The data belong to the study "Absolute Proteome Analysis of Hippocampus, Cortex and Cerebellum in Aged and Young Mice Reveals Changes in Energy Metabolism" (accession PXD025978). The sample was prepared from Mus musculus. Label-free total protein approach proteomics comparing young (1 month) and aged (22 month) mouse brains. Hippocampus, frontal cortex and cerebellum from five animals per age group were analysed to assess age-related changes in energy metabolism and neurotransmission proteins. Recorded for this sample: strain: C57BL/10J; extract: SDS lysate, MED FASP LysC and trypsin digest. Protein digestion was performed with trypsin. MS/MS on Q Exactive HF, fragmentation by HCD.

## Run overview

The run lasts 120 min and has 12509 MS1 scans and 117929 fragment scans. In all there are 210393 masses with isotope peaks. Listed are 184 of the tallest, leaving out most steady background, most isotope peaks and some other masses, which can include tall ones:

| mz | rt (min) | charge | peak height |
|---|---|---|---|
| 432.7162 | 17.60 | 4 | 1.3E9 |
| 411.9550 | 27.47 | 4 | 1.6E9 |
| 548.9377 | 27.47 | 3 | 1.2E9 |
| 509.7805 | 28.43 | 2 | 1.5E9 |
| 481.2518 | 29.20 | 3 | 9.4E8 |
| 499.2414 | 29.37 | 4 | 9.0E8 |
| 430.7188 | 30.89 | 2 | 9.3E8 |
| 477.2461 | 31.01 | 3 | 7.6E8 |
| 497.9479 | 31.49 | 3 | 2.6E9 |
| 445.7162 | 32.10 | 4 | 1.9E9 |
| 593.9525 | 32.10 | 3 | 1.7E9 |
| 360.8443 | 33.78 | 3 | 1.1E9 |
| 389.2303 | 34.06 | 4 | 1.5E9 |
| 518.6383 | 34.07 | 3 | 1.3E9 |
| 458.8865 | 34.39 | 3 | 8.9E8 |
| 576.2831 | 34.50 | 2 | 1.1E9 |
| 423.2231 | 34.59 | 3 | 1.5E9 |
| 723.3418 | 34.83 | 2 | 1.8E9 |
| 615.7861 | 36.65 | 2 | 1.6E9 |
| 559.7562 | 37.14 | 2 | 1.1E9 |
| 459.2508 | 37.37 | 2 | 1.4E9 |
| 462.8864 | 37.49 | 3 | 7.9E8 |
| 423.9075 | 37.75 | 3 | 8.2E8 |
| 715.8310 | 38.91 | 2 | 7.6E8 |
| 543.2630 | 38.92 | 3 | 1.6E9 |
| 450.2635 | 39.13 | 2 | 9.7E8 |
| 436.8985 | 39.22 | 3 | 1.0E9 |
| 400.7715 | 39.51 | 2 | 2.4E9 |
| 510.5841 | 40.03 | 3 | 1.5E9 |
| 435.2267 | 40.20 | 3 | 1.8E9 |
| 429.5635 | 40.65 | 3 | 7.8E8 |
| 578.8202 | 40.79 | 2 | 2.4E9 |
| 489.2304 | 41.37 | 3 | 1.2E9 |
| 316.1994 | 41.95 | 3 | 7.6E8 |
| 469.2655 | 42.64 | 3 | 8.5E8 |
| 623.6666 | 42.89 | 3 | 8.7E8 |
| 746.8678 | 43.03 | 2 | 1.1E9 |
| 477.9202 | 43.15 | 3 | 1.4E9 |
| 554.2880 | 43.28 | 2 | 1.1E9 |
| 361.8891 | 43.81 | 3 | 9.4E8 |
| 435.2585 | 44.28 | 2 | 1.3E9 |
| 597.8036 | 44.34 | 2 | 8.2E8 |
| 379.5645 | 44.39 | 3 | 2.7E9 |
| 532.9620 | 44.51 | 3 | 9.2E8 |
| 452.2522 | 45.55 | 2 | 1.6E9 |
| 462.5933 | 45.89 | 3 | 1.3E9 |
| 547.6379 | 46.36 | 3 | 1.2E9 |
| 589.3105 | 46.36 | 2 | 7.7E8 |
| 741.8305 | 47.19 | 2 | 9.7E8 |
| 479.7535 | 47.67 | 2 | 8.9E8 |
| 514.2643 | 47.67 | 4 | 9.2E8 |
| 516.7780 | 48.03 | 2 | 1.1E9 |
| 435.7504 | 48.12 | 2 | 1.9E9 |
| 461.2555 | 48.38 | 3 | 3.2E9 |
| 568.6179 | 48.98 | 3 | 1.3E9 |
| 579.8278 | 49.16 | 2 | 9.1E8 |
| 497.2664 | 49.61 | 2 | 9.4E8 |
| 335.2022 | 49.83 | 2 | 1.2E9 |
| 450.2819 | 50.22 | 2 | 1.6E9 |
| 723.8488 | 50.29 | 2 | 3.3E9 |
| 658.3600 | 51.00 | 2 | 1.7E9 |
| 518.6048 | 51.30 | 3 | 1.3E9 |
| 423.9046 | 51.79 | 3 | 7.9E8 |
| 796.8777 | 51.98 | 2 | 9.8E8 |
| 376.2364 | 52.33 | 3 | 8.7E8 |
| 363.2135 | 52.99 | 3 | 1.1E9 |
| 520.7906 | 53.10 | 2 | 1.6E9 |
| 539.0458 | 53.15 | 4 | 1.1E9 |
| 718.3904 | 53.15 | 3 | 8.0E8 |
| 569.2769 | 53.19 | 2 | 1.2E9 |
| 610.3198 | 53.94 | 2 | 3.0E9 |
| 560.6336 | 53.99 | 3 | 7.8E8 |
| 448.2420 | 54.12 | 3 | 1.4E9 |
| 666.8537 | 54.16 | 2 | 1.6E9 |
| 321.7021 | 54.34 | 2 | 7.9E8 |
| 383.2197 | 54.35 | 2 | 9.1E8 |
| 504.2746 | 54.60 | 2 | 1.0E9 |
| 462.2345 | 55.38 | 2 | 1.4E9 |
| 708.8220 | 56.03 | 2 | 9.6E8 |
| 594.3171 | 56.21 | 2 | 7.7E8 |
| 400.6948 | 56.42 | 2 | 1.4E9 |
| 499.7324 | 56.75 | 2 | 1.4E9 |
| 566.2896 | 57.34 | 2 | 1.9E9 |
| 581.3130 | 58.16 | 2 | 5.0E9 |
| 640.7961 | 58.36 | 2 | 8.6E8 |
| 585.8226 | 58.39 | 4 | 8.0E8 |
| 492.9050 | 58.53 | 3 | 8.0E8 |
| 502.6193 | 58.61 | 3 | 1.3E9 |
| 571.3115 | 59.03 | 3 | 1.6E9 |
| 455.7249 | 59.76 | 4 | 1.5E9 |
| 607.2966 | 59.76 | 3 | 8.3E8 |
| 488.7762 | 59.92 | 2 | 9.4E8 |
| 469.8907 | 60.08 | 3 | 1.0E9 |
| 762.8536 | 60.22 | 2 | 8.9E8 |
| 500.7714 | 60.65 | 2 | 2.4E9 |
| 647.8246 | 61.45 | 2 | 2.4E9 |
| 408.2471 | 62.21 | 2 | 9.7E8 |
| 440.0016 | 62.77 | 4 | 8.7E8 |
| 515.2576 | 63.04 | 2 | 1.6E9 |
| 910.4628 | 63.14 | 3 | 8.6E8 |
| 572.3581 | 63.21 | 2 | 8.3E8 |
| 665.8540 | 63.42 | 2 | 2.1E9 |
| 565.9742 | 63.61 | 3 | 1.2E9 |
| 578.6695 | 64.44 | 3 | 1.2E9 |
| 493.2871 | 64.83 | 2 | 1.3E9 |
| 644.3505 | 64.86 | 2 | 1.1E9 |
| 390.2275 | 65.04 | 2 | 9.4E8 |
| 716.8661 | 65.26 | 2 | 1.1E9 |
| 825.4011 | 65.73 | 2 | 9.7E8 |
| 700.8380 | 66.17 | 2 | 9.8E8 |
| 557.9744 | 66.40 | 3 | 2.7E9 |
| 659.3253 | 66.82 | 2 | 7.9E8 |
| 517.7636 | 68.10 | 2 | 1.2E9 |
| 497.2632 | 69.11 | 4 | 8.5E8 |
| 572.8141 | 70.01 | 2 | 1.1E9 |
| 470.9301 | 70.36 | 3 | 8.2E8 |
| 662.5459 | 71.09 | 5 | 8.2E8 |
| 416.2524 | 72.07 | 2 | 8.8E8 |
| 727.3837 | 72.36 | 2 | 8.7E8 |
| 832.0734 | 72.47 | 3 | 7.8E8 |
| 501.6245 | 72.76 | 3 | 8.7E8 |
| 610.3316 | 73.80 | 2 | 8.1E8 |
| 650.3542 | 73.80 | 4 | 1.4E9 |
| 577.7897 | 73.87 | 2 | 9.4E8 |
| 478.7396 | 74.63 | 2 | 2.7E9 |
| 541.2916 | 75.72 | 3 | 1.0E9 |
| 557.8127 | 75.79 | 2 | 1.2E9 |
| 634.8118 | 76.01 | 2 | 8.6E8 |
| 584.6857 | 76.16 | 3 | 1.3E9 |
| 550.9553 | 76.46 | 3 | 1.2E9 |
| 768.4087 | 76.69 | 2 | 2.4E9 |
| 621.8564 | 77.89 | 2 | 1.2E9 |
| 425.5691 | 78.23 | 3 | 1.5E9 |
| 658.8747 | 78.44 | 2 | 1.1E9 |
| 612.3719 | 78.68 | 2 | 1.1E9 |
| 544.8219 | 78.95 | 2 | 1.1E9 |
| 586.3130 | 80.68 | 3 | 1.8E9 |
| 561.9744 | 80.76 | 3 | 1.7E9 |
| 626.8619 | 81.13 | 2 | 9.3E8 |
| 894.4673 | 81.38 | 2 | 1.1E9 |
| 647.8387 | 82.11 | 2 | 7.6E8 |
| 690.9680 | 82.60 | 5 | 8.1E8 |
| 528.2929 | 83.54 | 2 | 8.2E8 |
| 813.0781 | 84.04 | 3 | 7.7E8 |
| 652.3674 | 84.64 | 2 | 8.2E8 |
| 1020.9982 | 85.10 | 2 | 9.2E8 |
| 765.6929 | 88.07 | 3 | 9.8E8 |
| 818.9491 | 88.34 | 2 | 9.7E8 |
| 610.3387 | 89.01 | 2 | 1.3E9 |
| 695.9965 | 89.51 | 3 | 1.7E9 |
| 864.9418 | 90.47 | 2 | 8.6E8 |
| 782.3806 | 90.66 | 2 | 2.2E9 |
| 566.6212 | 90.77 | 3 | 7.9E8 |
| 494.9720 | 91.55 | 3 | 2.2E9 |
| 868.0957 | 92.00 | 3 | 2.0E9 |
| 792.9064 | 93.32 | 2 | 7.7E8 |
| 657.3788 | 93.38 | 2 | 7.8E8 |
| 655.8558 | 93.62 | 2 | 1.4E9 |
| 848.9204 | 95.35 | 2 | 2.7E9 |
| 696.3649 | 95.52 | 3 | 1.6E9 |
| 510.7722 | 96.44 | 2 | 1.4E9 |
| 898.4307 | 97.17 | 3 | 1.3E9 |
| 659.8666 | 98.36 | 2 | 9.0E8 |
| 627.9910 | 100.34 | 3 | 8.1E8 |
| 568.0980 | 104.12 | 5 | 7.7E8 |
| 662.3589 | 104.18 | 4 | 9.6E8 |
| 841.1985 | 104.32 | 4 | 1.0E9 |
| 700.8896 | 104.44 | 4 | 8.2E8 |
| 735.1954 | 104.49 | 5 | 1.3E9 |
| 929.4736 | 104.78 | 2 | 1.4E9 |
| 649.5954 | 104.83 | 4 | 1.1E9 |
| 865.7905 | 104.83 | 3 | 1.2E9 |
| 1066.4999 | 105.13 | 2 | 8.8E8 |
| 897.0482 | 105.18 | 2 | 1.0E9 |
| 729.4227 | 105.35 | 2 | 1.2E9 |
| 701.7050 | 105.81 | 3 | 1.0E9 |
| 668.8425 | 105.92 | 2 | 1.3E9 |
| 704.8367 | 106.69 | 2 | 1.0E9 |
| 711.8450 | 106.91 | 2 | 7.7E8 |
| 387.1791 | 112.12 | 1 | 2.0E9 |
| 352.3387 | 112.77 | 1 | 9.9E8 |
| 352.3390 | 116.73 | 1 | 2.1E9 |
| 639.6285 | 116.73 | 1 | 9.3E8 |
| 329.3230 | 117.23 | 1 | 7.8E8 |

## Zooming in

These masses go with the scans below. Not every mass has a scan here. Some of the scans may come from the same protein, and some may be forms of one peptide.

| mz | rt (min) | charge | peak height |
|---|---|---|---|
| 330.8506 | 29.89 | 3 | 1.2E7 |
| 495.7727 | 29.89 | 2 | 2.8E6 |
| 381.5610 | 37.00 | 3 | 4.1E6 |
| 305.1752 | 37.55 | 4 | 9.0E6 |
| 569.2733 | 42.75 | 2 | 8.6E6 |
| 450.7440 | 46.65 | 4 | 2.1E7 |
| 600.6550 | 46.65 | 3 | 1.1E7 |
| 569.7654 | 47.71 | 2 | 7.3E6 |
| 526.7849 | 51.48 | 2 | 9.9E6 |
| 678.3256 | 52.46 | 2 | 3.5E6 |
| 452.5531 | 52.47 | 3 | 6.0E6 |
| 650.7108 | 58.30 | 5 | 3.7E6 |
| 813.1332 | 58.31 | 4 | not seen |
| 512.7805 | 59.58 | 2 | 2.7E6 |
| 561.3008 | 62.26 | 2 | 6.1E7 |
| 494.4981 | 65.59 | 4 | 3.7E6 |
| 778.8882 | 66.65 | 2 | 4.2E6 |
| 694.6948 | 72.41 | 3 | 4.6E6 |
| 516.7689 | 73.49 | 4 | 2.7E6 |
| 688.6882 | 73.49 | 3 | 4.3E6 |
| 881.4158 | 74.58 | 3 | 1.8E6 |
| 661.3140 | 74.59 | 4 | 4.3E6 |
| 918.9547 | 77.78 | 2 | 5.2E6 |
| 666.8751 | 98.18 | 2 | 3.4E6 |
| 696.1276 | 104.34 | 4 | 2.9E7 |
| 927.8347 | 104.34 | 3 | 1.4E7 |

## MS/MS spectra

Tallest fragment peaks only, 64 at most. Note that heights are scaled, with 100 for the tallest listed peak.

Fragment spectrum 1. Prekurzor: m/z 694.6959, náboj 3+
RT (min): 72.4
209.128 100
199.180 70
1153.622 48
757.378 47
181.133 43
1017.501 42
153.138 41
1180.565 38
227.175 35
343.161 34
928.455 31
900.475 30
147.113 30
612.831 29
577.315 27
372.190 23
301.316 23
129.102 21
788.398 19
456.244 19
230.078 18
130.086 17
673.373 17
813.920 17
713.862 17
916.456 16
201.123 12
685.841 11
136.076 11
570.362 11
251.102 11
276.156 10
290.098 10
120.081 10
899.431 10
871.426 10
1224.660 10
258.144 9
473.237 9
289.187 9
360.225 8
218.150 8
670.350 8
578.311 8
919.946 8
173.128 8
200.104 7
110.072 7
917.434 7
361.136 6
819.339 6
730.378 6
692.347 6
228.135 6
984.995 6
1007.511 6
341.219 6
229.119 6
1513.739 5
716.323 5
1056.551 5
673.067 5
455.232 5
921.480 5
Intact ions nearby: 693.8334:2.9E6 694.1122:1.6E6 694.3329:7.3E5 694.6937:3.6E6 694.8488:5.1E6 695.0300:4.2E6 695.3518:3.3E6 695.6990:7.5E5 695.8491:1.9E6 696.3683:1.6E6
Possible sequences:
- ILNDLSSDAPGVPRIEEEK (99%)
Source protein: Cyclic AMP-responsive element-binding protein 1 (Creb1, Q01147)
Annotation:
| m/z | ion |
|---|---|
| 129.102 | y1-H2O+ |
| 130.086 | y1-NH3+ |
| 147.113 | y1+ |
| 173.128 | int(LS-CO) |
| 199.180 | a2+ |
| 201.123 | int(LS) |
| 227.175 | b2+ |
| 228.135 | int(LN) |
| 229.119 | int(DL) |
| 230.078 | int(ND) |
| 258.144 | y2-H2O+ |
| 276.156 | y2+ |
| 290.098 | int(SSD) |
| 341.219 | b3+ |
| 343.161 | int(LND) |
| 361.136 | int(SSDA) |
| 456.244 | b4+ |
| 577.315 | y10++ |
| 612.831 | y11++ |
| 670.350 | y12++ |
| 713.862 | y13++ |
| 757.378 | y14++ |
| 813.920 | y15++ |
| 871.426 | y16++ |
| 900.475 | y7+ |
| 919.946 | y17-NH3++ |
| 928.455 | y17++ |
| 984.995 | y18++ |
| 1153.622 | y10+ |
| 1224.660 | y11+ |
| 1513.739 | y14+ |

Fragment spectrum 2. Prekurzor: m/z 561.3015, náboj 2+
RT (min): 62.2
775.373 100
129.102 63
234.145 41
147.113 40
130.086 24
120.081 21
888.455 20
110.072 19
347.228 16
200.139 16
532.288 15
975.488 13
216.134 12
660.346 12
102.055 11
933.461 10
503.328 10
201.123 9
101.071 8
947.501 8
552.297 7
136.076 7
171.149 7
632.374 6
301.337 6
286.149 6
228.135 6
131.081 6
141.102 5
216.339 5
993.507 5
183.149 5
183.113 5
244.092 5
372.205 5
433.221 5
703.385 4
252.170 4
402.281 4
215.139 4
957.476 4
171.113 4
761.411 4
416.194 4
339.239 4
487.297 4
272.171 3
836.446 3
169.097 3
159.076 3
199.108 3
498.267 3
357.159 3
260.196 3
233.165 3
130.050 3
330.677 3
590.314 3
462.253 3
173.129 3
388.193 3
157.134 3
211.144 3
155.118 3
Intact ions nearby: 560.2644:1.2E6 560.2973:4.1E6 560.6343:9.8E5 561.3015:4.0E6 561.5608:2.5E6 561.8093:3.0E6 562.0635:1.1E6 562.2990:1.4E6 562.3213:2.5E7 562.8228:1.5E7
Possible sequences:
- [Acetyl]-SRFVQDLSK (99%)
Source protein: UTP--glucose-1-phosphate uridylyltransferase (Ugp2, Q91ZJ5)
Annotation:
| m/z | ion |
|---|---|
| 101.071 | Imm-Q |
| 102.055 | a1+ |
| 120.081 | Imm-F |
| 129.102 | y1-H2O+ |
| 130.050 | b1+ |
| 130.086 | y1-NH3+ |
| 147.113 | y1+ |
| 173.129 | int(LS-CO) |
| 183.113 | int(LS-H2O) |
| 200.139 | int(VQ-CO) |
| 201.123 | int(LS) |
| 216.134 | y2-H2O+ |
| 228.135 | int(VQ) |
| 234.145 | y2+ |
| 244.092 | int(QD) |
| 286.149 | b2+ |
| 330.677 | b5++ |
| 347.228 | y3+ |
| 388.193 | b6++ |
| 416.194 | b3-NH3+ |
| 433.221 | b3+ |
| 462.253 | y4+ |
| 532.288 | b4+ |
| 552.297 | p-H2O++ |
| 590.314 | y5+ |
| 660.346 | b5+ |
| 775.373 | b6+ |
| 836.446 | y7+ |
| 888.455 | b7+ |
| 957.476 | b8-H2O+ |
| 975.488 | b8+ |

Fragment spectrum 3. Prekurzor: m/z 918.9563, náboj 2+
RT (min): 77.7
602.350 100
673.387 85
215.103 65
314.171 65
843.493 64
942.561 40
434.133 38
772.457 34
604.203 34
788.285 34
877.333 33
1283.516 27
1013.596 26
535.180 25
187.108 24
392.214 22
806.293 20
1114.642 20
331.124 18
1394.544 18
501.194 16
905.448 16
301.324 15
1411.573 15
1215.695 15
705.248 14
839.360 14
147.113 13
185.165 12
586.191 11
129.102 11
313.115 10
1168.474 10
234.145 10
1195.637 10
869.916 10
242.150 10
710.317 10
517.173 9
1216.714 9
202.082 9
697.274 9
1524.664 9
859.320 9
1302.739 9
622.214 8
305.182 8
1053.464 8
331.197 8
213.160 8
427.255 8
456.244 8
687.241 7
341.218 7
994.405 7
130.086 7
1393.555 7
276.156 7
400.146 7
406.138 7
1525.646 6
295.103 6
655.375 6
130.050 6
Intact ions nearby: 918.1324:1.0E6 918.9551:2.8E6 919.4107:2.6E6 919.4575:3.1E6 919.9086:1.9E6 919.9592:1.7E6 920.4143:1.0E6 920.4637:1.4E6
Possible sequences:
- [Acetyl]-SSNCTSTTAVAVAPLSASK (99%)
Source protein: Phosphatidylinositol 5-phosphate 4-kinase type-2 beta (Pip4k2b, Q80XI4)
Annotation:
| m/z | ion |
|---|---|
| 129.102 | y1-H2O+ |
| 130.050 | b1+ |
| 130.086 | y1-NH3+ |
| 147.113 | y1+ |
| 202.082 | int(SN) |
| 234.145 | y2+ |
| 242.150 | int(AVA) |
| 305.182 | y3+ |
| 313.115 | b3-H2O+ |
| 331.124 | b3+ |
| 341.218 | int(AVAV) |
| 392.214 | y4+ |
| 406.138 | a4+ |
| 434.133 | b4+ |
| 456.244 | int(PLSAS) |
| 517.173 | b5-H2O+ |
| 535.180 | b5+ |
| 602.350 | y6+ |
| 604.203 | b6-H2O+ |
| 622.214 | b6+ |
| 655.375 | y7-H2O+ |
| 673.387 | y7+ |
| 705.248 | b7-H2O+ |
| 772.457 | y8+ |
| 806.293 | b8-H2O+ |
| 843.493 | y9+ |
| 877.333 | b9-H2O+ |
| 942.561 | y10+ |
| 994.405 | b10+ |
| 1013.596 | y11+ |
| 1114.642 | y12+ |
| 1215.695 | y13+ |
Probable co-eluting peptide: DVVIQDDDVECTMVEK, charge 2, m/z 919.41; its peaks: b2+ 215.103, y2+ 276.156, b3+ 314.171, b4+ 427.255, y6+ 710.317, y7+ 839.360, y9+ 1053.464, y11+ 1283.516, y12+ 1411.573, y13+ 1524.664

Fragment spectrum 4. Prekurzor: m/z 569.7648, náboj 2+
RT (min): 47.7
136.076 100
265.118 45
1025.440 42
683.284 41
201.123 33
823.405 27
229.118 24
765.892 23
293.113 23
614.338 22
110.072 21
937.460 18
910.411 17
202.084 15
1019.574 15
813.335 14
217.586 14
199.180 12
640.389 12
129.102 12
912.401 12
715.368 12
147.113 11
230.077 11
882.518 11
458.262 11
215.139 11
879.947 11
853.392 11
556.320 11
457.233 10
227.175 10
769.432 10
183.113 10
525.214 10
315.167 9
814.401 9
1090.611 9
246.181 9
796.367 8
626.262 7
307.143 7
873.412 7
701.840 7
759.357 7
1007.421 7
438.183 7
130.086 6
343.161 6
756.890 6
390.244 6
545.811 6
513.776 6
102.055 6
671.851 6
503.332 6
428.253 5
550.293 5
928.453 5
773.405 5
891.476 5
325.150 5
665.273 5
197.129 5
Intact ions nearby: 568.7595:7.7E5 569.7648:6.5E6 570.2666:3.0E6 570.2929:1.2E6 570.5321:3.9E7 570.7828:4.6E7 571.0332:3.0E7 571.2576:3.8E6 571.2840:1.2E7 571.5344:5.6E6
Possible sequences:
- LN[Deamidated]GGLGTSMGCK (99%)
Source protein: UTP--glucose-1-phosphate uridylyltransferase (Ugp2, Q91ZJ5)
Annotation:
| m/z | ion |
|---|---|
| 129.102 | y1-H2O+ |
| 130.086 | y1-NH3+ |
| 147.113 | y1+ |
| 201.123 | a2+ |
| 229.118 | b2+ |
| 230.077 | int(N[Deamidated]GG) |
| 307.143 | y3+ |
| 315.167 | a4+ |
| 325.150 | b4-H2O+ |
| 343.161 | b4+ |
| 438.183 | y4+ |
| 525.214 | y5+ |
| 626.262 | y6+ |
| 665.273 | y7-H2O+ |
| 683.284 | y7+ |
| 796.367 | y8+ |
| 853.392 | y9+ |
| 910.411 | y10+ |
| 1007.421 | y11-H2O+ |
| 1025.440 | y11+ |

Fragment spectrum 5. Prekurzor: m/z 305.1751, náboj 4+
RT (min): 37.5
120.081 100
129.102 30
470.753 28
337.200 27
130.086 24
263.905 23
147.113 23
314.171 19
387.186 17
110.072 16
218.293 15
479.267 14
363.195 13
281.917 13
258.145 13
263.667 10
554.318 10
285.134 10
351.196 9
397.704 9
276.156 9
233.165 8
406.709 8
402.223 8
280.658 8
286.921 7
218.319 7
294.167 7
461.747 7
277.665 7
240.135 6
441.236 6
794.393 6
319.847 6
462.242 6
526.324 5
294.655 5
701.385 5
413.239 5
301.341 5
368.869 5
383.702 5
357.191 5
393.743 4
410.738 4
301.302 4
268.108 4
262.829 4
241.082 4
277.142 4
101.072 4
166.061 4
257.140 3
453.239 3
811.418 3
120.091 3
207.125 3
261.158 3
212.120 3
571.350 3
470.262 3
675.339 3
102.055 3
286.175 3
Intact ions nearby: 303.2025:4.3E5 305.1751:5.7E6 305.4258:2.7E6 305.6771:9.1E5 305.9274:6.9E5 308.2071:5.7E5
Possible sequences:
- LFHRFLQEK (99%)
Source protein: UTP--glucose-1-phosphate uridylyltransferase (Ugp2, Q91ZJ5)
Annotation:
| m/z | ion |
|---|---|
| 101.072 | Imm-Q |
| 102.055 | Imm-E |
| 110.072 | Imm-H |
| 120.081 | Imm-F |
| 129.102 | y1-H2O+ |
| 130.086 | y1-NH3+ |
| 147.113 | y1+ |
| 233.165 | a2+ |
| 240.135 | y7++++ |
| 257.140 | int(FH-CO) |
| 258.145 | y2-H2O+ |
| 261.158 | b2+ |
| 276.156 | y2+ |
| 277.665 | b4++ |
| 285.134 | int(FH) |
| 294.167 | int(HR) |
| 319.847 | y7+++ |
| 351.196 | b5++ |
| 368.869 | y8+++ |
| 387.186 | y3-NH3+ |
| 402.223 | y6-NH3++ |
| 410.738 | y6++ |
| 441.236 | int(FHR) |
| 470.262 | y7-H2O++ |
| 470.753 | y7-NH3++ |
| 479.267 | y7++ |
| 526.324 | a4+ |
| 554.318 | b4+ |
| 701.385 | b5+ |

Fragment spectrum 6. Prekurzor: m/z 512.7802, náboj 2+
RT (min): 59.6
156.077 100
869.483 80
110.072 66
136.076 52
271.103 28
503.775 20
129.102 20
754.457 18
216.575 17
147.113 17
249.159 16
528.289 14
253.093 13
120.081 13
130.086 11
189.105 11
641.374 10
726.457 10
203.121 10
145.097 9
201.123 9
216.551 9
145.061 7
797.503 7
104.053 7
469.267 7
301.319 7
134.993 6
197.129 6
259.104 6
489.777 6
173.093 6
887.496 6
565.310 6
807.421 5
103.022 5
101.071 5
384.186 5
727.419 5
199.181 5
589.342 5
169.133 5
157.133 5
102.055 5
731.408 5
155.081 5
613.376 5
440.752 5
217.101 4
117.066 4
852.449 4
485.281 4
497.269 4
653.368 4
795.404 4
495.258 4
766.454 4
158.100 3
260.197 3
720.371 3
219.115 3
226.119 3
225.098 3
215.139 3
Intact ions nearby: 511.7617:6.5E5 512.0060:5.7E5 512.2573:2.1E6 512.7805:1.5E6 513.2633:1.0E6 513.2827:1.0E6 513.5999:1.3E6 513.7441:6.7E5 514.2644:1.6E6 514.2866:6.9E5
Possible sequences:
- SGNLRILDH (99%)
Source protein: UTP--glucose-1-phosphate uridylyltransferase (Ugp2, Q91ZJ5)
Annotation:
| m/z | ion |
|---|---|
| 110.072 | Imm-H |
| 117.066 | a2+ |
| 145.061 | b2+ |
| 156.077 | y1+ |
| 253.093 | y2-H2O+ |
| 259.104 | b3+ |
| 271.103 | y2+ |
| 384.186 | y3+ |
| 440.752 | y7++ |
| 469.267 | y8++ |
| 497.269 | y4+ |
| 503.775 | p-H2O++ |
| 528.289 | b5+ |
| 613.376 | a6+ |
| 641.374 | b6+ |
| 653.368 | y5+ |
| 726.457 | a7+ |
| 754.457 | b7+ |
| 766.454 | y6+ |
| 852.449 | b8-NH3+ |
| 869.483 | b8+ |

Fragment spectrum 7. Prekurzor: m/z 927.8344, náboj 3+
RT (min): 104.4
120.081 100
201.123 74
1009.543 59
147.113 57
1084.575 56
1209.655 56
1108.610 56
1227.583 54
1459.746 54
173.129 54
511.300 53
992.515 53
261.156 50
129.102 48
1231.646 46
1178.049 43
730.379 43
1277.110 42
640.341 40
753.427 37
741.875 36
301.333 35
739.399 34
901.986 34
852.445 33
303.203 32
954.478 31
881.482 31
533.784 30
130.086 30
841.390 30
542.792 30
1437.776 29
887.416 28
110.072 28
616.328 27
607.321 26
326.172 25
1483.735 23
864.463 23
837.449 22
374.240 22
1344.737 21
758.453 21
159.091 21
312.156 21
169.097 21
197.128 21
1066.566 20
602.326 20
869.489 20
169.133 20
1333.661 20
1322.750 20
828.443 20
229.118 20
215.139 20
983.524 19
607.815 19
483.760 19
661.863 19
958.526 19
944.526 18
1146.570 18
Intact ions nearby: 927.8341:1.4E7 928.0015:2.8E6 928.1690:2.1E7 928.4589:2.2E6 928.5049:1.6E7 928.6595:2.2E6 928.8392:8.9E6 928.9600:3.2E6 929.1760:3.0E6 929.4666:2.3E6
Possible sequences:
- SLIGVRNENTFLDLTVQQIEHLNK (99%)
Source protein: UTP--glucose-1-phosphate uridylyltransferase (Ugp2, Q91ZJ5)
Annotation:
| m/z | ion |
|---|---|
| 110.072 | Imm-H |
| 120.081 | Imm-F |
| 129.102 | y1-H2O+ |
| 130.086 | y1-NH3+ |
| 147.113 | y1+ |
| 173.129 | a2+ |
| 197.128 | int(LT-H2O) |
| 201.123 | b2+ |
| 215.139 | int(LT) |
| 229.118 | int(LD) |
| 261.156 | y2+ |
| 312.156 | y5-NH3++ |
| 374.240 | y3+ |
| 483.760 | b9-NH3++ |
| 511.300 | y4+ |
| 533.784 | b10-H2O++ |
| 542.792 | b10++ |
| 607.321 | b11-H2O++ |
| 607.815 | b11-NH3++ |
| 616.328 | b11++ |
| 640.341 | y5+ |
| 730.379 | b13++ |
| 753.427 | y6+ |
| 828.443 | b15-H2O++ |
| 837.449 | b15++ |
| 864.463 | y7-NH3+ |
| 869.489 | b8+ |
| 881.482 | y7+ |
| 983.524 | b9+ |
| 992.515 | y8-NH3+ |
| 1009.543 | y8+ |
| 1066.566 | b10-H2O+ |
| 1084.575 | b10+ |
| 1108.610 | y9+ |
| 1209.655 | y10+ |
| 1231.646 | b11+ |
| 1322.750 | y11+ |
| 1344.737 | b12+ |
| 1437.776 | y12+ |
| 1459.746 | b13+ |

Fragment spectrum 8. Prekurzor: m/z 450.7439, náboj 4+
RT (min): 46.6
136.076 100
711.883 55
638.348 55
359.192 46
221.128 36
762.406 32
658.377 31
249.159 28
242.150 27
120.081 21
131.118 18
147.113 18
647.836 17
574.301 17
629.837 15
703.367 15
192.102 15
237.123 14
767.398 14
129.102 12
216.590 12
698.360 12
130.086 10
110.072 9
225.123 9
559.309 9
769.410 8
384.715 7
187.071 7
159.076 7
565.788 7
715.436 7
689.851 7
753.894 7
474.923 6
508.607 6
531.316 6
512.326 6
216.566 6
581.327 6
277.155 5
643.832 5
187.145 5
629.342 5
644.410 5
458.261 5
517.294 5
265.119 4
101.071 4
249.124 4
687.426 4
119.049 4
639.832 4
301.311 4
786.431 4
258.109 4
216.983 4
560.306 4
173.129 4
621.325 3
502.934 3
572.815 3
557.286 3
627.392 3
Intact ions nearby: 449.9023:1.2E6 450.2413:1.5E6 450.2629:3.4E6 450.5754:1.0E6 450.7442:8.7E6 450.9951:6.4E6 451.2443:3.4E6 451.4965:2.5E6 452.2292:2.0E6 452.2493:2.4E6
Possible sequences:
- IYTFNQSRYPRINK (99%)
Source protein: UTP--glucose-1-phosphate uridylyltransferase (Ugp2, Q91ZJ5)
Annotation:
| m/z | ion |
|---|---|
| 101.071 | Imm-Q |
| 120.081 | Imm-F |
| 129.102 | y1-H2O+ |
| 130.086 | y1-NH3+ |
| 136.076 | Imm-Y |
| 147.113 | y1+ |
| 221.128 | int(TF-CO) |
| 237.123 | int(YT-CO) |
| 249.124 | int(TF) |
| 249.159 | a2+ |
| 265.119 | int(YT) |
| 277.155 | b2+ |
| 474.923 | y11+++ |
| 508.607 | y12+++ |
| 512.326 | y4-H2O+ |
| 517.294 | y8++ |
| 572.815 | y9-NH3++ |
| 581.327 | y9++ |
| 627.392 | y5+ |
| 629.342 | y10-H2O++ |
| 629.837 | y10-NH3++ |
| 638.348 | y10++ |
| 703.367 | y11-NH3++ |
| 711.883 | y11++ |
| 753.894 | y12-NH3++ |
| 762.406 | y12++ |

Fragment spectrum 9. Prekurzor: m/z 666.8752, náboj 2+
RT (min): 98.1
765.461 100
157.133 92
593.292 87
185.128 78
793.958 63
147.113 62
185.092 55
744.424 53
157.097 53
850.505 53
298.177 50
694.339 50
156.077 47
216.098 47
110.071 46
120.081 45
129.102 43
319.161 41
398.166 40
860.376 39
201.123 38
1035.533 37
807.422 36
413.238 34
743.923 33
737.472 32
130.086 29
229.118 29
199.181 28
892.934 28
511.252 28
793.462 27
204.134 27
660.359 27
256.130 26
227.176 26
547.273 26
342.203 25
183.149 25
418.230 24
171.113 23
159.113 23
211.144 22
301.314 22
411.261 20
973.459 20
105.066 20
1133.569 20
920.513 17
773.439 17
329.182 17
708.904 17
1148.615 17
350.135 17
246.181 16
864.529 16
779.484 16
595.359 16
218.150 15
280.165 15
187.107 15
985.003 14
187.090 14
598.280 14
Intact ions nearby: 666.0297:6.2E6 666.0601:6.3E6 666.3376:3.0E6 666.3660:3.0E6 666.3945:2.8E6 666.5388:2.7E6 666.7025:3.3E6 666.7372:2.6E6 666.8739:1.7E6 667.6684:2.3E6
Possible sequences:
- AIIDILTPYDAK (99%)
Source protein: Phosphatidylinositol 5-phosphate 4-kinase type-2 beta (Pip4k2b, Q80XI4)
Annotation:
| m/z | ion |
|---|---|
| 129.102 | y1-H2O+ |
| 130.086 | y1-NH3+ |
| 147.113 | y1+ |
| 157.133 | a2+ |
| 185.128 | b2+ |
| 201.123 | y2-NH3+ |
| 218.150 | y2+ |
| 342.203 | int(IID) |
| 350.135 | int(YDA) |
| 413.238 | b4+ |
| 593.292 | y5+ |
| 694.339 | y6+ |
| 807.422 | y7+ |
| 920.513 | y8+ |
| 1035.533 | y9+ |
| 1148.615 | y10+ |

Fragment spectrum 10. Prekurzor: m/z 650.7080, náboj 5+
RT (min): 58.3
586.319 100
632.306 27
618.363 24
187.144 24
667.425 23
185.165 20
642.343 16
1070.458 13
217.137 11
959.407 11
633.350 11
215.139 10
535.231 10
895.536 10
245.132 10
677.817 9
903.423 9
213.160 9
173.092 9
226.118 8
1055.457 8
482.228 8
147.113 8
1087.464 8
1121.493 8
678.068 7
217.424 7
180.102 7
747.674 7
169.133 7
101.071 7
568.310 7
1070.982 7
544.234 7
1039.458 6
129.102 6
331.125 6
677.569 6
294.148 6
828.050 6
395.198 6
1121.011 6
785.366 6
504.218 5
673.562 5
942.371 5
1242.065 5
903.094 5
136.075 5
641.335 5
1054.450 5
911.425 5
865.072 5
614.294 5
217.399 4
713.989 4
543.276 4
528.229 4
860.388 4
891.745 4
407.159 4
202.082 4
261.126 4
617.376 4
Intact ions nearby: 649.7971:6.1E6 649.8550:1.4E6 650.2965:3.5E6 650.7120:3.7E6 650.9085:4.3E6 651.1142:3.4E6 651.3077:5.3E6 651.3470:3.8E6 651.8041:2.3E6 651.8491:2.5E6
Possible sequences:
- IVSGGEPQGALTSTMTHNEDLDRRYNMEK (90%)
Source protein: a variant or close relative of Coiled-coil domain-containing protein 93 (Ccdc93, Q7TQK5)
Annotation:
| m/z | ion |
|---|---|
| 101.071 | Imm-Q |
| 129.102 | y1-H2O+ |
| 136.075 | Imm-Y |
| 147.113 | y1+ |
| 185.165 | a2+ |
| 213.160 | b2+ |
| 261.126 | y4++ |
| 504.218 | y4-NH3+ |
| 543.276 | b6+ |
| 713.989 | y17+++ |
| 747.674 | y18+++ |
| 785.366 | y19+++ |
| 828.050 | y21+++ |
| 860.388 | y13++ |
| 903.094 | y23+++ |
| 903.423 | y23+++ M+1 |
| 1121.011 | y18++ |

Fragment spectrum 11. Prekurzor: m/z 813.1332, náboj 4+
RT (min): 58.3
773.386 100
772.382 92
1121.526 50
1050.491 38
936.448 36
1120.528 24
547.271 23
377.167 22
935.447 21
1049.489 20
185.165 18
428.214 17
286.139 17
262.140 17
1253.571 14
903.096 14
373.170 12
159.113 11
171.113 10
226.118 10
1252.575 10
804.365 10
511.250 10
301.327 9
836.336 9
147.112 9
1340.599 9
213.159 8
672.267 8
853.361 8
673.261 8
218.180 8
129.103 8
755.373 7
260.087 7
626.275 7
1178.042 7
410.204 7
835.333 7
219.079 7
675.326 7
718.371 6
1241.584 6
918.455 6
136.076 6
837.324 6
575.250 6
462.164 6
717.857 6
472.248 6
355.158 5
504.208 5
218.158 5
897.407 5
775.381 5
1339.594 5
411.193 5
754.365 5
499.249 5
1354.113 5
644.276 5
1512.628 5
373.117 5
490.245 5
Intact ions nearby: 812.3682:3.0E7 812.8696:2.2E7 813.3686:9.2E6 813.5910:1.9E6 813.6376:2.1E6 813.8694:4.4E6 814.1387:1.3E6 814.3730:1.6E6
The same neutral mass as scan 10, in a different charge state and at about the same time. Shared peaks include scan 10's b2+, y1+ and y23+++.
Possible sequences:
- IVSGGEPQGALTSTMTHNEDLDRRYNMEK (60%)
Source protein: a variant or close relative of Coiled-coil domain-containing protein 93 (Ccdc93, Q7TQK5), if the peptide is right
Annotation:
| m/z | ion |
|---|---|
| 129.103 | y1-H2O+ |
| 136.076 | Imm-Y |
| 147.112 | y1+ |
| 185.165 | a2+ |
| 213.159 | b2+ |
| 490.245 | y7-NH3++ |
| 504.208 | y4-NH3+ |
| 547.271 | y8-H2O++ |
| 903.096 | y23+++ |
| 1241.584 | y21++ |
| 1354.113 | y23++ |
Probable co-eluting peptide: LGDSMANYPQGLDDK, charge 2, m/z 812.37; its peaks: b2+ 171.113, y2+ 262.140, b3+ 286.139, b4+ 373.170, y3+ 377.167, b6+ 575.250, y6+ 675.326, y7+ 772.382, y8+ 935.447, y9+ 1049.489, y10+ 1120.528

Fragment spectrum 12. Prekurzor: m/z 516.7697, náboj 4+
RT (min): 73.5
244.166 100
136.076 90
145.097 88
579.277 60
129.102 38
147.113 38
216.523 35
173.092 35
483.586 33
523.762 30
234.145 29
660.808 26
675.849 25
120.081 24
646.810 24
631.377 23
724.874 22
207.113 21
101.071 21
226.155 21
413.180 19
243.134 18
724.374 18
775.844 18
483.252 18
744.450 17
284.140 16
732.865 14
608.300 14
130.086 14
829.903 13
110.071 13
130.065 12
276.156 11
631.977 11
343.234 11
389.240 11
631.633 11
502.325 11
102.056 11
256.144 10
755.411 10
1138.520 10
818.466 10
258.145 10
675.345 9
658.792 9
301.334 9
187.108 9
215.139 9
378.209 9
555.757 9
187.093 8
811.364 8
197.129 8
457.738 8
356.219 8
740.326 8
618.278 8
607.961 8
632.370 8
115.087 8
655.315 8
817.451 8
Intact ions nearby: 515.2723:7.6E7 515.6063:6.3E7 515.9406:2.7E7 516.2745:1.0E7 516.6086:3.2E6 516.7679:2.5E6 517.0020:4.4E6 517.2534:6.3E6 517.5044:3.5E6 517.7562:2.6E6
Possible sequences:
- MRRDQLNDQYLELLEK (99%)
Source protein: Coiled-coil domain-containing protein 93 (Ccdc93, Q7TQK5)
Annotation:
| m/z | ion |
|---|---|
| 101.071 | Imm-Q |
| 102.056 | Imm-E |
| 129.102 | y1-H2O+ |
| 130.086 | y1-NH3+ |
| 136.076 | Imm-Y |
| 147.113 | y1+ |
| 258.145 | y2-H2O+ |
| 276.156 | y2+ |
| 356.219 | int(LEL) |
| 389.240 | y3+ |
| 457.738 | b7++ |
| 502.325 | y4+ |
| 579.277 | b9++ |
| 660.808 | b10++ |
| 744.450 | y6+ |
| 829.903 | b13-NH3++ |

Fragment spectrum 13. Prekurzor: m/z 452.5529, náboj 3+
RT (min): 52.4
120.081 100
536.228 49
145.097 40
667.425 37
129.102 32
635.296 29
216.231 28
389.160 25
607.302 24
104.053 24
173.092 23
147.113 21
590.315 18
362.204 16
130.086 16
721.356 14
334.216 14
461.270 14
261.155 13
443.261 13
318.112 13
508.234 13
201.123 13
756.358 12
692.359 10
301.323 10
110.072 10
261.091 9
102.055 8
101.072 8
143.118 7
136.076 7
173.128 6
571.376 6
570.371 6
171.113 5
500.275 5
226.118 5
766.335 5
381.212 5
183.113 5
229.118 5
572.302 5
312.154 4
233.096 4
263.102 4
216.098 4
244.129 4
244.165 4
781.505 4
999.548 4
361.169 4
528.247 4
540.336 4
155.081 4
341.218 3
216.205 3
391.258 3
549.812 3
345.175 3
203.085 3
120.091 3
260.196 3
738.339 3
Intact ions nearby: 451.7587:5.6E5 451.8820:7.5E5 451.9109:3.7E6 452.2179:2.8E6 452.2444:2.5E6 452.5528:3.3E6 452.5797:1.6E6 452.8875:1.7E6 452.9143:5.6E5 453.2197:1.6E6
Possible sequences:
- RCEFVMEVTNK (99%)
Source protein: UTP--glucose-1-phosphate uridylyltransferase (Ugp2, Q91ZJ5)
Annotation:
| m/z | ion |
|---|---|
| 102.055 | Imm-E |
| 104.053 | Imm-M |
| 120.081 | Imm-F |
| 129.102 | y1-H2O+ |
| 130.086 | y1-NH3+ |
| 147.113 | y1+ |
| 173.092 | y3-NH3++ |
| 173.128 | int(VT-CO) |
| 183.113 | int(VT-H2O) |
| 201.123 | int(VT) |
| 216.098 | int(TN) |
| 229.118 | int(EV) |
| 233.096 | int(ME-CO) |
| 244.129 | y2-NH3+ |
| 261.091 | int(ME) |
| 261.155 | y2+ |
| 345.175 | y3-NH3+ |
| 361.169 | a3+ |
| 362.204 | y3+ |
| 389.160 | b3+ |
| 443.261 | y4-H2O+ |
| 461.270 | y4+ |
| 508.234 | a4+ |
| 536.228 | b4+ |
| 572.302 | y5-H2O+ |
| 590.315 | y5+ |
| 607.302 | a5+ |
| 635.296 | b5+ |
| 721.356 | y6+ |
| 738.339 | a6+ |
| 766.335 | b6+ |

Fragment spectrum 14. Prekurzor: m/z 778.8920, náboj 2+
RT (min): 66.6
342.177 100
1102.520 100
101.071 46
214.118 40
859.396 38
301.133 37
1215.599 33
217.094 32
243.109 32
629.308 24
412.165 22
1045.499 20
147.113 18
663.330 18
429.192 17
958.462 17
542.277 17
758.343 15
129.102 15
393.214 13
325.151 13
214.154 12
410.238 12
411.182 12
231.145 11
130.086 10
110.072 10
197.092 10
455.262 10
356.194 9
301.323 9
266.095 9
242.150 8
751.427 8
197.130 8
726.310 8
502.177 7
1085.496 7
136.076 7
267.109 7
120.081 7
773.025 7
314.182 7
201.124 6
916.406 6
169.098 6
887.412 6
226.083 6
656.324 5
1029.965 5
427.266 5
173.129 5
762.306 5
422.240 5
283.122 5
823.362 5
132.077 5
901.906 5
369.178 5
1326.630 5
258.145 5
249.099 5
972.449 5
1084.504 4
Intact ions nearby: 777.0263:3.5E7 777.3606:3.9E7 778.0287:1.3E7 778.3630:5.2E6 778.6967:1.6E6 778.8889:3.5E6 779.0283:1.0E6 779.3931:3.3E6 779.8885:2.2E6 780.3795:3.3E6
Possible sequences: not identified

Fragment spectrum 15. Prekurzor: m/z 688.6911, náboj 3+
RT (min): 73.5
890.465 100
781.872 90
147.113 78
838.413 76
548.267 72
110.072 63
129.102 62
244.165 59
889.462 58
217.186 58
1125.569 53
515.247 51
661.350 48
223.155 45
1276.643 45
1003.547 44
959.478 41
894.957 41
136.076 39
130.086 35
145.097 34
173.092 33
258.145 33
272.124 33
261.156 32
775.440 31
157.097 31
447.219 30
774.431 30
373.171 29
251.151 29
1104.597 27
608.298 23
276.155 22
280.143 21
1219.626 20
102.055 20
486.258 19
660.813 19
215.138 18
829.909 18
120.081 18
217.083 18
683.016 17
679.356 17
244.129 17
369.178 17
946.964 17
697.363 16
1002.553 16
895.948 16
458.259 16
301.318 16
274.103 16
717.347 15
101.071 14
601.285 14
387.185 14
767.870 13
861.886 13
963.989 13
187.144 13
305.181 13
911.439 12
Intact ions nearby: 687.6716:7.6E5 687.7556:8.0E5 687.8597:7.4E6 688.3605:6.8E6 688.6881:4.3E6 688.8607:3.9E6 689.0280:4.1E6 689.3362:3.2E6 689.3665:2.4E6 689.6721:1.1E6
Same neutral mass as scan 12, in a different charge state and at about the same time. The peaks in common include scan 12's b10++, y1+ and y2+.
Possible sequences:
- MRRDQLNDQYLELLEK (99%)
Source protein: Coiled-coil domain-containing protein 93 (Ccdc93, Q7TQK5)
Annotation:
| m/z | ion |
|---|---|
| 101.071 | Imm-Q |
| 102.055 | Imm-E |
| 129.102 | y1-H2O+ |
| 130.086 | y1-NH3+ |
| 136.076 | Imm-Y |
| 147.113 | y1+ |
| 258.145 | y2-H2O+ |
| 276.155 | y2+ |
| 280.143 | b4++ |
| 515.247 | b8++ |
| 660.813 | b10++ |
| 683.016 | p-NH3+++ |
| 717.347 | b11++ |
| 781.872 | b12++ |
| 829.909 | b13-NH3++ |
| 838.413 | b13++ |
| 894.957 | b14++ |
| 959.478 | b15++ |

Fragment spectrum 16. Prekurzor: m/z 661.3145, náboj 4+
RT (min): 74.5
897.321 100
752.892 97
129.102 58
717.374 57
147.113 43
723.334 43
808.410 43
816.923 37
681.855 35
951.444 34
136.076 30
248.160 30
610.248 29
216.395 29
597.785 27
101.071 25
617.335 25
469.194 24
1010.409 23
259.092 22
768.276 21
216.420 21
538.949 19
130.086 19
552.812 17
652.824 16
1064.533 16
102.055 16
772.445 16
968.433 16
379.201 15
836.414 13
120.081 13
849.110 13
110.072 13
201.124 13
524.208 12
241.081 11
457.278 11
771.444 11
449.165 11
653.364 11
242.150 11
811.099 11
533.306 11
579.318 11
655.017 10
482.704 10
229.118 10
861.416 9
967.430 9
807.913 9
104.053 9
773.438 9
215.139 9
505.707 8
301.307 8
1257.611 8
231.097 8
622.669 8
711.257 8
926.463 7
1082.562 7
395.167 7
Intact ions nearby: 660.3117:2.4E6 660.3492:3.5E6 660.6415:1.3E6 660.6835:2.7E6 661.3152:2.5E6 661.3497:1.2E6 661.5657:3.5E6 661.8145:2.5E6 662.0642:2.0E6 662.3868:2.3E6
Possible sequences:
- ADAHEEDELQAAEEQRIQSLMTK (99%)
Source protein: a variant or close relative of Coiled-coil domain-containing protein 93 (Ccdc93, Q7TQK5)
Annotation:
| m/z | ion |
|---|---|
| 101.071 | Imm-Q |
| 102.055 | Imm-E |
| 104.053 | Imm-M |
| 110.072 | Imm-H |
| 129.102 | y1-H2O+ |
| 130.086 | y1-NH3+ |
| 147.113 | y1+ |
| 201.124 | int(SL) |
| 231.097 | int(EE-CO) |
| 241.081 | int(EE-H2O) |
| 242.150 | int(LQ) |
| 248.160 | y2+ |
| 259.092 | int(EE) |
| 379.201 | y3+ |
| 395.167 | b4+ |
| 449.165 | b8++ |
| 505.707 | b9++ |
| 524.208 | b5+ |
| 552.812 | y9++ |
| 579.318 | y5+ |
| 617.335 | y10++ |
| 681.855 | y11++ |
| 717.374 | y12++ |
| 752.892 | y13++ |
| 768.276 | b7+ |
| 807.913 | y14-H2O++ |
| 808.410 | y14-NH3++ |
| 816.923 | y14++ |
| 897.321 | b8+ |
| 968.433 | b17++ |
| 1010.409 | b9+ |

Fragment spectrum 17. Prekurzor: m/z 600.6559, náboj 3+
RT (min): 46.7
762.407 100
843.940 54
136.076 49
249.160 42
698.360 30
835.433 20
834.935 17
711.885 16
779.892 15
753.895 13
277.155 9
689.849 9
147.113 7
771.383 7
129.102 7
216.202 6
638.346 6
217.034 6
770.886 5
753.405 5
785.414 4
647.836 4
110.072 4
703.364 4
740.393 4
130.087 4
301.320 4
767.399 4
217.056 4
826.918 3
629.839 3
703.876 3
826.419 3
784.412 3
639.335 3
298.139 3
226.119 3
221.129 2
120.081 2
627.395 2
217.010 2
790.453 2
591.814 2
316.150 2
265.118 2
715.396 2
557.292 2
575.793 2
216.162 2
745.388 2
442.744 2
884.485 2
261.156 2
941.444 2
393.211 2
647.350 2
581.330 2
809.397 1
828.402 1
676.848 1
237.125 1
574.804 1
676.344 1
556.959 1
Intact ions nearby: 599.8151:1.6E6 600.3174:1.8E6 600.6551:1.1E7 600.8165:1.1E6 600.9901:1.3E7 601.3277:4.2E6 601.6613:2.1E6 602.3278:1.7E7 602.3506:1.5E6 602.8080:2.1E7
The same neutral mass as scan 8, in a different charge state and at about the same time. The peaks in common include scan 8's b2+, y1+, y5+, y9++, y10++, y11++ and y12++.
Possible sequences:
- IYTFNQSRYPRINK (99%)
Source protein: UTP--glucose-1-phosphate uridylyltransferase (Ugp2, Q91ZJ5)
Annotation:
| m/z | ion |
|---|---|
| 120.081 | Imm-F |
| 129.102 | y1-H2O+ |
| 130.087 | y1-NH3+ |
| 136.076 | Imm-Y |
| 147.113 | y1+ |
| 237.125 | int(YT-CO) |
| 249.160 | a2+ |
| 261.156 | y2+ |
| 265.118 | int(YT) |
| 277.155 | b2+ |
| 581.330 | y9++ |
| 627.395 | y5+ |
| 629.839 | y10-NH3++ |
| 638.346 | y10++ |
| 703.364 | y11-NH3++ |
| 711.885 | y11++ |
| 753.405 | y12-H2O++ |
| 753.895 | y12-NH3++ |
| 762.407 | y12++ |
| 790.453 | y6+ |
| 834.935 | y13-H2O++ |
| 835.433 | y13-NH3++ |
| 843.940 | y13++ |

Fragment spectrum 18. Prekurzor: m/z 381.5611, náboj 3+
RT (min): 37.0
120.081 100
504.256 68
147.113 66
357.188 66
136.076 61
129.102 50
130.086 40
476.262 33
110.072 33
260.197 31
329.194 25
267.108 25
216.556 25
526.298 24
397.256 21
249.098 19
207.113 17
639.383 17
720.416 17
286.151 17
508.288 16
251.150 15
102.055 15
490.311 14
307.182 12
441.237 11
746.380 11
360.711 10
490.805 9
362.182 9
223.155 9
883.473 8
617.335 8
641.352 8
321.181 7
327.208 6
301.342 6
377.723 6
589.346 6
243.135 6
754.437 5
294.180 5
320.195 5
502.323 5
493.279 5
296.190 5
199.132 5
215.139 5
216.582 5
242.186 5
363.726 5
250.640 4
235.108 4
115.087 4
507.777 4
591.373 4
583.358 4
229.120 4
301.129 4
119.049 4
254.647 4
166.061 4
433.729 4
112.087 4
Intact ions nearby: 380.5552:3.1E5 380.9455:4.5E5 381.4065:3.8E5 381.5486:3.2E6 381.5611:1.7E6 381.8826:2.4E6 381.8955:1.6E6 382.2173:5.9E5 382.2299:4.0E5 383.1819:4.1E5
Possible sequences:
- YHRALLELK (99%)
Source protein: Tetratricopeptide repeat protein 9A (Ttc9, Q3V038)
Annotation:
| m/z | ion |
|---|---|
| 102.055 | Imm-E |
| 110.072 | Imm-H |
| 112.087 | Imm-R-NH3 |
| 129.102 | y1-H2O+ |
| 130.086 | y1-NH3+ |
| 136.076 | Imm-Y |
| 147.113 | y1+ |
| 229.120 | b3++ |
| 242.186 | y2-H2O+ |
| 260.197 | y2+ |
| 301.129 | b2+ |
| 321.181 | b5++ |
| 327.208 | y8+++ |
| 377.723 | b6++ |
| 433.729 | b7-NH3++ |
| 490.311 | y8++ |
| 502.323 | y4+ |
| 641.352 | b5+ |
| 754.437 | b6+ |
| 883.473 | b7+ |
Probable co-eluting peptide: REAFLEHLK, charge 3, m/z 381.55; its peaks: b2+ 286.151, b3+ 357.188, y3+ 397.256, b4+ 504.256, y4+ 526.298, y5+ 639.383, b6+ 746.380

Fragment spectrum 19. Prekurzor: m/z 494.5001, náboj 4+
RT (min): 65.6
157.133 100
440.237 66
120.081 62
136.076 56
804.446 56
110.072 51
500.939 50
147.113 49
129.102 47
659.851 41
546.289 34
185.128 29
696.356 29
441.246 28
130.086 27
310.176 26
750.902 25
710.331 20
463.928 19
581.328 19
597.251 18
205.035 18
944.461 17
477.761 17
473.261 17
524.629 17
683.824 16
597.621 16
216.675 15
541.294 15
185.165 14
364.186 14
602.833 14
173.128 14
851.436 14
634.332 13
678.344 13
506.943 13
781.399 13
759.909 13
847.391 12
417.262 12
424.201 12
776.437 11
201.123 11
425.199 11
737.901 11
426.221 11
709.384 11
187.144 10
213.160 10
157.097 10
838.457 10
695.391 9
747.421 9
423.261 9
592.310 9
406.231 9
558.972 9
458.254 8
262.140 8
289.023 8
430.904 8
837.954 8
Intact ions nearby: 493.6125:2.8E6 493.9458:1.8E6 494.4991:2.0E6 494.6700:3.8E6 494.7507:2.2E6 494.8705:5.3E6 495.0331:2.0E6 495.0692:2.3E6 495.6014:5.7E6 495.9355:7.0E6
Possible sequences:
- ALYRSGVAFYHLGDYDK (99%)
Source protein: Tetratricopeptide repeat protein 9A (Ttc9, Q3V038)
Annotation:
| m/z | ion |
|---|---|
| 110.072 | Imm-H |
| 120.081 | Imm-F |
| 129.102 | y1-H2O+ |
| 130.086 | y1-NH3+ |
| 136.076 | Imm-Y |
| 147.113 | y1+ |
| 157.133 | a2+ |
| 185.128 | b2+ |
| 262.140 | y2+ |
| 424.201 | y7++ |
| 425.199 | y3+ |
| 597.251 | y5+ |
| 597.621 | y15+++ |
| 683.824 | y12-H2O++ |
| 710.331 | y6+ |
| 747.421 | b7+ |
| 847.391 | y7+ |

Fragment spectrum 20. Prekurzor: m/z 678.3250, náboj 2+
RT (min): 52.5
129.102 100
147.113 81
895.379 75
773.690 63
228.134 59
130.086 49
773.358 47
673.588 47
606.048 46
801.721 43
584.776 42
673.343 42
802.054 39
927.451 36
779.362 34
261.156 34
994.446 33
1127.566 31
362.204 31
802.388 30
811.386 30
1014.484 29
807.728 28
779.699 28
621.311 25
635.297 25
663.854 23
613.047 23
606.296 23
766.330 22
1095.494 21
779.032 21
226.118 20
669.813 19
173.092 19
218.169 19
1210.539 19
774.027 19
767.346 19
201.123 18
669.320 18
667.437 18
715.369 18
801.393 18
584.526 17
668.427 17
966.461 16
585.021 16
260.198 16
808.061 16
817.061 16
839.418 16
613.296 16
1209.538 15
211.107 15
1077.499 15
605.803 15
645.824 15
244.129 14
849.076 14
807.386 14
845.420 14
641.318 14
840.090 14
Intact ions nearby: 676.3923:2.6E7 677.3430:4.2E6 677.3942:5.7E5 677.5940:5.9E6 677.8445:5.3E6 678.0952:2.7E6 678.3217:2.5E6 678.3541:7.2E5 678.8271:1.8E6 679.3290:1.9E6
Same neutral mass as scan 13, in a different charge state and at about the same time. Recurring here: that scan's b5+, b6+, y1+, y2+ and y3+.
Possible sequences:
- RCEFVMEVTNK (99%)
Source protein: UTP--glucose-1-phosphate uridylyltransferase (Ugp2, Q91ZJ5)
Annotation:
| m/z | ion |
|---|---|
| 129.102 | y1-H2O+ |
| 130.086 | y1-NH3+ |
| 147.113 | y1+ |
| 244.129 | y2-NH3+ |
| 261.156 | y2+ |
| 362.204 | y3+ |
| 635.297 | b5+ |
| 669.320 | p-H2O++ |
| 669.813 | p-NH3++ |
| 766.330 | b6+ |
| 895.379 | b7+ |
| 994.446 | b8+ |
| 1095.494 | b9+ |
| 1209.538 | b10+ |
| 1210.539 | b10+ M+1 |

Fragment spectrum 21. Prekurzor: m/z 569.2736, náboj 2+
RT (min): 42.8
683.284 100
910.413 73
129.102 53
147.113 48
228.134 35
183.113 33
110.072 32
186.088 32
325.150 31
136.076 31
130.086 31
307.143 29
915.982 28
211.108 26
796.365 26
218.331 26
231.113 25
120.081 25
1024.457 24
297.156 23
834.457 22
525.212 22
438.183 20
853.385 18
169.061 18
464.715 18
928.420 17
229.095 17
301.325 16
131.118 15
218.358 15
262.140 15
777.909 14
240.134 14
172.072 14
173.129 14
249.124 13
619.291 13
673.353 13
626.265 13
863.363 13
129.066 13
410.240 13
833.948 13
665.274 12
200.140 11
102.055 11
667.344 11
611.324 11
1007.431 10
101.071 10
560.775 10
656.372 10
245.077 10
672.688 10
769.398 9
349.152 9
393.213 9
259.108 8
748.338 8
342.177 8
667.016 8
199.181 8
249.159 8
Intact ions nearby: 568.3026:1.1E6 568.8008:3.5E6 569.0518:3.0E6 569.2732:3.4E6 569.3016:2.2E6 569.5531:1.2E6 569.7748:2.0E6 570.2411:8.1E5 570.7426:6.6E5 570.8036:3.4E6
Relative to scan 4, the neutral mass is about 0.98 Da lighter. Recurring here: scan 4's y3+, y4+, y5+, y6+, y7+, y8+, y9+ and y10+. Moved by the same mass: scan 4's b2+ to 228.134, b4+ to 342.177, y11+ to 1024.457.
Possible sequences:
- LNGGLGTSMGCK (99%)
Source protein: UTP--glucose-1-phosphate uridylyltransferase (Ugp2, Q91ZJ5)
Annotation:
| m/z | ion |
|---|---|
| 129.102 | y1-H2O+ |
| 130.086 | y1-NH3+ |
| 147.113 | y1+ |
| 172.072 | int(NG) |
| 200.140 | a2+ |
| 211.108 | b2-NH3+ |
| 228.134 | b2+ |
| 229.095 | int(NGG) |
| 307.143 | y3+ |
| 325.150 | b4-NH3+ |
| 342.177 | b4+ |
| 438.183 | y4+ |
| 525.212 | y5+ |
| 626.265 | y6+ |
| 665.274 | y7-H2O+ |
| 683.284 | y7+ |
| 796.365 | y8+ |
| 853.385 | y9+ |
| 910.413 | y10+ |
| 1007.431 | y11-NH3+ |
| 1024.457 | y11+ |

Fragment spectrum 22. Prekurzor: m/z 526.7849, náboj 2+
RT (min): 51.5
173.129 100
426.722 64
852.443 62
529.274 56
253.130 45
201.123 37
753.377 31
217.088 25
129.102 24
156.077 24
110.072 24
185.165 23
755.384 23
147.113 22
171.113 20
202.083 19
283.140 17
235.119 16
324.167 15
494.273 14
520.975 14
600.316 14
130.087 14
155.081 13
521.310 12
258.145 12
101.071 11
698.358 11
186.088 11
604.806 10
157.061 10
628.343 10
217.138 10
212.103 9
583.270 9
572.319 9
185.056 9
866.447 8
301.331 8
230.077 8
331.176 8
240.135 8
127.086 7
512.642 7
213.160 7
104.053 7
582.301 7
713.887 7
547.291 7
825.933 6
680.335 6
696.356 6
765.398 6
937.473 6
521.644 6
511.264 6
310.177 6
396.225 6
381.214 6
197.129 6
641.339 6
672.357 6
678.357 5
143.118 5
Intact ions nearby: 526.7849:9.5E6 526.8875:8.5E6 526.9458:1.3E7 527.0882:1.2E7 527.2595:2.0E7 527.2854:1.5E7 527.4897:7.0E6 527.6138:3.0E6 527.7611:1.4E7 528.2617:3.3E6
Possible sequences:
- TVVGLSDAYK (99%)
Source protein: Coiled-coil domain-containing protein 93 (Ccdc93, Q7TQK5)
Annotation:
| m/z | ion |
|---|---|
| 129.102 | y1-H2O+ |
| 130.087 | y1-NH3+ |
| 147.113 | y1+ |
| 173.129 | a2+ |
| 201.123 | b2+ |
| 240.135 | int(GLS-H2O) |
| 258.145 | int(GLS) |
| 310.177 | y2+ |
| 381.214 | y3+ |
| 426.722 | y8++ |
| 583.270 | y5+ |
| 672.357 | b7+ |
| 696.356 | y6+ |
| 753.377 | y7+ |
| 852.443 | y8+ |

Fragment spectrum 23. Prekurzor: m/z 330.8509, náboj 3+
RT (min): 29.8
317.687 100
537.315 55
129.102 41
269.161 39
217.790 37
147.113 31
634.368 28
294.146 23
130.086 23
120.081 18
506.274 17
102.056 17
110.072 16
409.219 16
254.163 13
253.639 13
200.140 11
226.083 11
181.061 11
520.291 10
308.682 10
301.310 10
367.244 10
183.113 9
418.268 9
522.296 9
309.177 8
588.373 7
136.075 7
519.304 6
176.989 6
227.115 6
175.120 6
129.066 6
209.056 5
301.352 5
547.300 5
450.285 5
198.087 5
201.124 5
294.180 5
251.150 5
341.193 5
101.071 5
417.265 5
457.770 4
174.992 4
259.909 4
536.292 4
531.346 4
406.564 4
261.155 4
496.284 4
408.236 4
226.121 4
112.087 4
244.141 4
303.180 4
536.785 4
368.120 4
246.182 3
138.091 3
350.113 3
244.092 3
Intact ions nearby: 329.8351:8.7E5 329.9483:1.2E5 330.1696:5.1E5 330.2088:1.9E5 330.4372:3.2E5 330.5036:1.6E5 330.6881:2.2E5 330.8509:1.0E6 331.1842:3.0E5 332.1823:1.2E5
Possible sequences:
- ENLPSRFK (99%)
Source protein: Phosphatidylinositol 5-phosphate 4-kinase type-2 beta (Pip4k2b, Q80XI4)
Annotation:
| m/z | ion |
|---|---|
| 102.056 | a1+ |
| 112.087 | Imm-R-NH3 |
| 120.081 | Imm-F |
| 129.102 | y1-H2O+ |
| 130.086 | y1-NH3+ |
| 147.113 | y1+ |
| 226.083 | b2-H2O+ |
| 244.092 | b2+ |
| 244.141 | int(SR) |
| 269.161 | y4++ |
| 294.180 | y2+ |
| 308.682 | y5-H2O++ |
| 309.177 | y5-NH3++ |
| 317.687 | y5++ |
| 341.193 | int(PSR) |
| 450.285 | y3+ |
| 519.304 | y4-H2O+ |
| 520.291 | y4-NH3+ |
| 537.315 | y4+ |
| 634.368 | y5+ |

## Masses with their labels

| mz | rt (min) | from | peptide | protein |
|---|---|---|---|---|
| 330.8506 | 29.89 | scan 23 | ENLPSRFK | Pip4k2b |
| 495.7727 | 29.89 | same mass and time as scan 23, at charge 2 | ENLPSRFK | Pip4k2b |
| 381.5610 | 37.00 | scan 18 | YHRALLELK | Ttc9 |
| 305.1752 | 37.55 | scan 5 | LFHRFLQEK | Ugp2 |
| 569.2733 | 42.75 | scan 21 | LNGGLGTSMGCK | Ugp2 |
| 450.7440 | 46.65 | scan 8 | IYTFNQSRYPRINK | Ugp2 |
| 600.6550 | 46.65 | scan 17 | IYTFNQSRYPRINK | Ugp2 |
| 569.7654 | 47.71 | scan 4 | LN[Deamidated]GGLGTSMGCK | Ugp2 |
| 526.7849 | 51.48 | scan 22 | TVVGLSDAYK | Ccdc93 |
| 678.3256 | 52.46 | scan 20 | RCEFVMEVTNK | Ugp2 |
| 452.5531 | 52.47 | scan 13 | RCEFVMEVTNK | Ugp2 |
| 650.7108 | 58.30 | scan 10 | IVSGGEPQGALTSTMTHNEDLDRRYNMEK | a variant or close relative of Ccdc93 |
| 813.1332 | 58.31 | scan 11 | IVSGGEPQGALTSTMTHNEDLDRRYNMEK (uncertain) | a variant or close relative of Ccdc93, if the peptide is right |
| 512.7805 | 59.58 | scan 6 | SGNLRILDH | Ugp2 |
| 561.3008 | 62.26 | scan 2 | [Acetyl]-SRFVQDLSK | Ugp2 |
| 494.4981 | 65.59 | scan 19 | ALYRSGVAFYHLGDYDK | Ttc9 |
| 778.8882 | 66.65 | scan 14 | no label | - |
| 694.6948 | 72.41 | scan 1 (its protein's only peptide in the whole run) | ILNDLSSDAPGVPRIEEEK | Creb1 (rests on one peptide) |
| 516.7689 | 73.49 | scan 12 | MRRDQLNDQYLELLEK | Ccdc93 |
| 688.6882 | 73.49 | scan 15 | MRRDQLNDQYLELLEK | Ccdc93 |
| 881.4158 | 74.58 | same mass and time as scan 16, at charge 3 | ADAHEEDELQAAEEQRIQSLMTK | a variant or close relative of Ccdc93 |
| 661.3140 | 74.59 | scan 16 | ADAHEEDELQAAEEQRIQSLMTK | a variant or close relative of Ccdc93 |
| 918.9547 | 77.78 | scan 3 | [Acetyl]-SSNCTSTTAVAVAPLSASK | Pip4k2b |
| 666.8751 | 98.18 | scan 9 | AIIDILTPYDAK | Pip4k2b |
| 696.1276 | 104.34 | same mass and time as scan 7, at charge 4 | SLIGVRNENTFLDLTVQQIEHLNK | Ugp2 |
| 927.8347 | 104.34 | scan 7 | SLIGVRNENTFLDLTVQQIEHLNK | Ugp2 |

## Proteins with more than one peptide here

- Scans 2, 4, 5, 6, 7, 8, 13, 17, 20 and 21: 7 peptides of UTP--glucose-1-phosphate uridylyltransferase (Ugp2, Q91ZJ5). These scans cover residues 2-10, 61-69, 113-124, 128-151, 185-198, 275-285 and 500-508 of its 508 residues.
- Scans 3, 9 and 23: 3 peptides of Phosphatidylinositol 5-phosphate 4-kinase type-2 beta (Pip4k2b, Q80XI4). These scans cover residues 2-20, 87-94 and 366-377 of its 416 residues.
- Scans 10, 12, 15, 16 and 22: 4 peptides of Coiled-coil domain-containing protein 93 (Ccdc93, Q7TQK5) or of its close relatives. Scan 11 may belong here too.
- Scans 18 and 19: 2 peptides of Tetratricopeptide repeat protein 9A (Ttc9, Q3V038). These scans cover residues 79-87 and 163-179 of its 219 residues.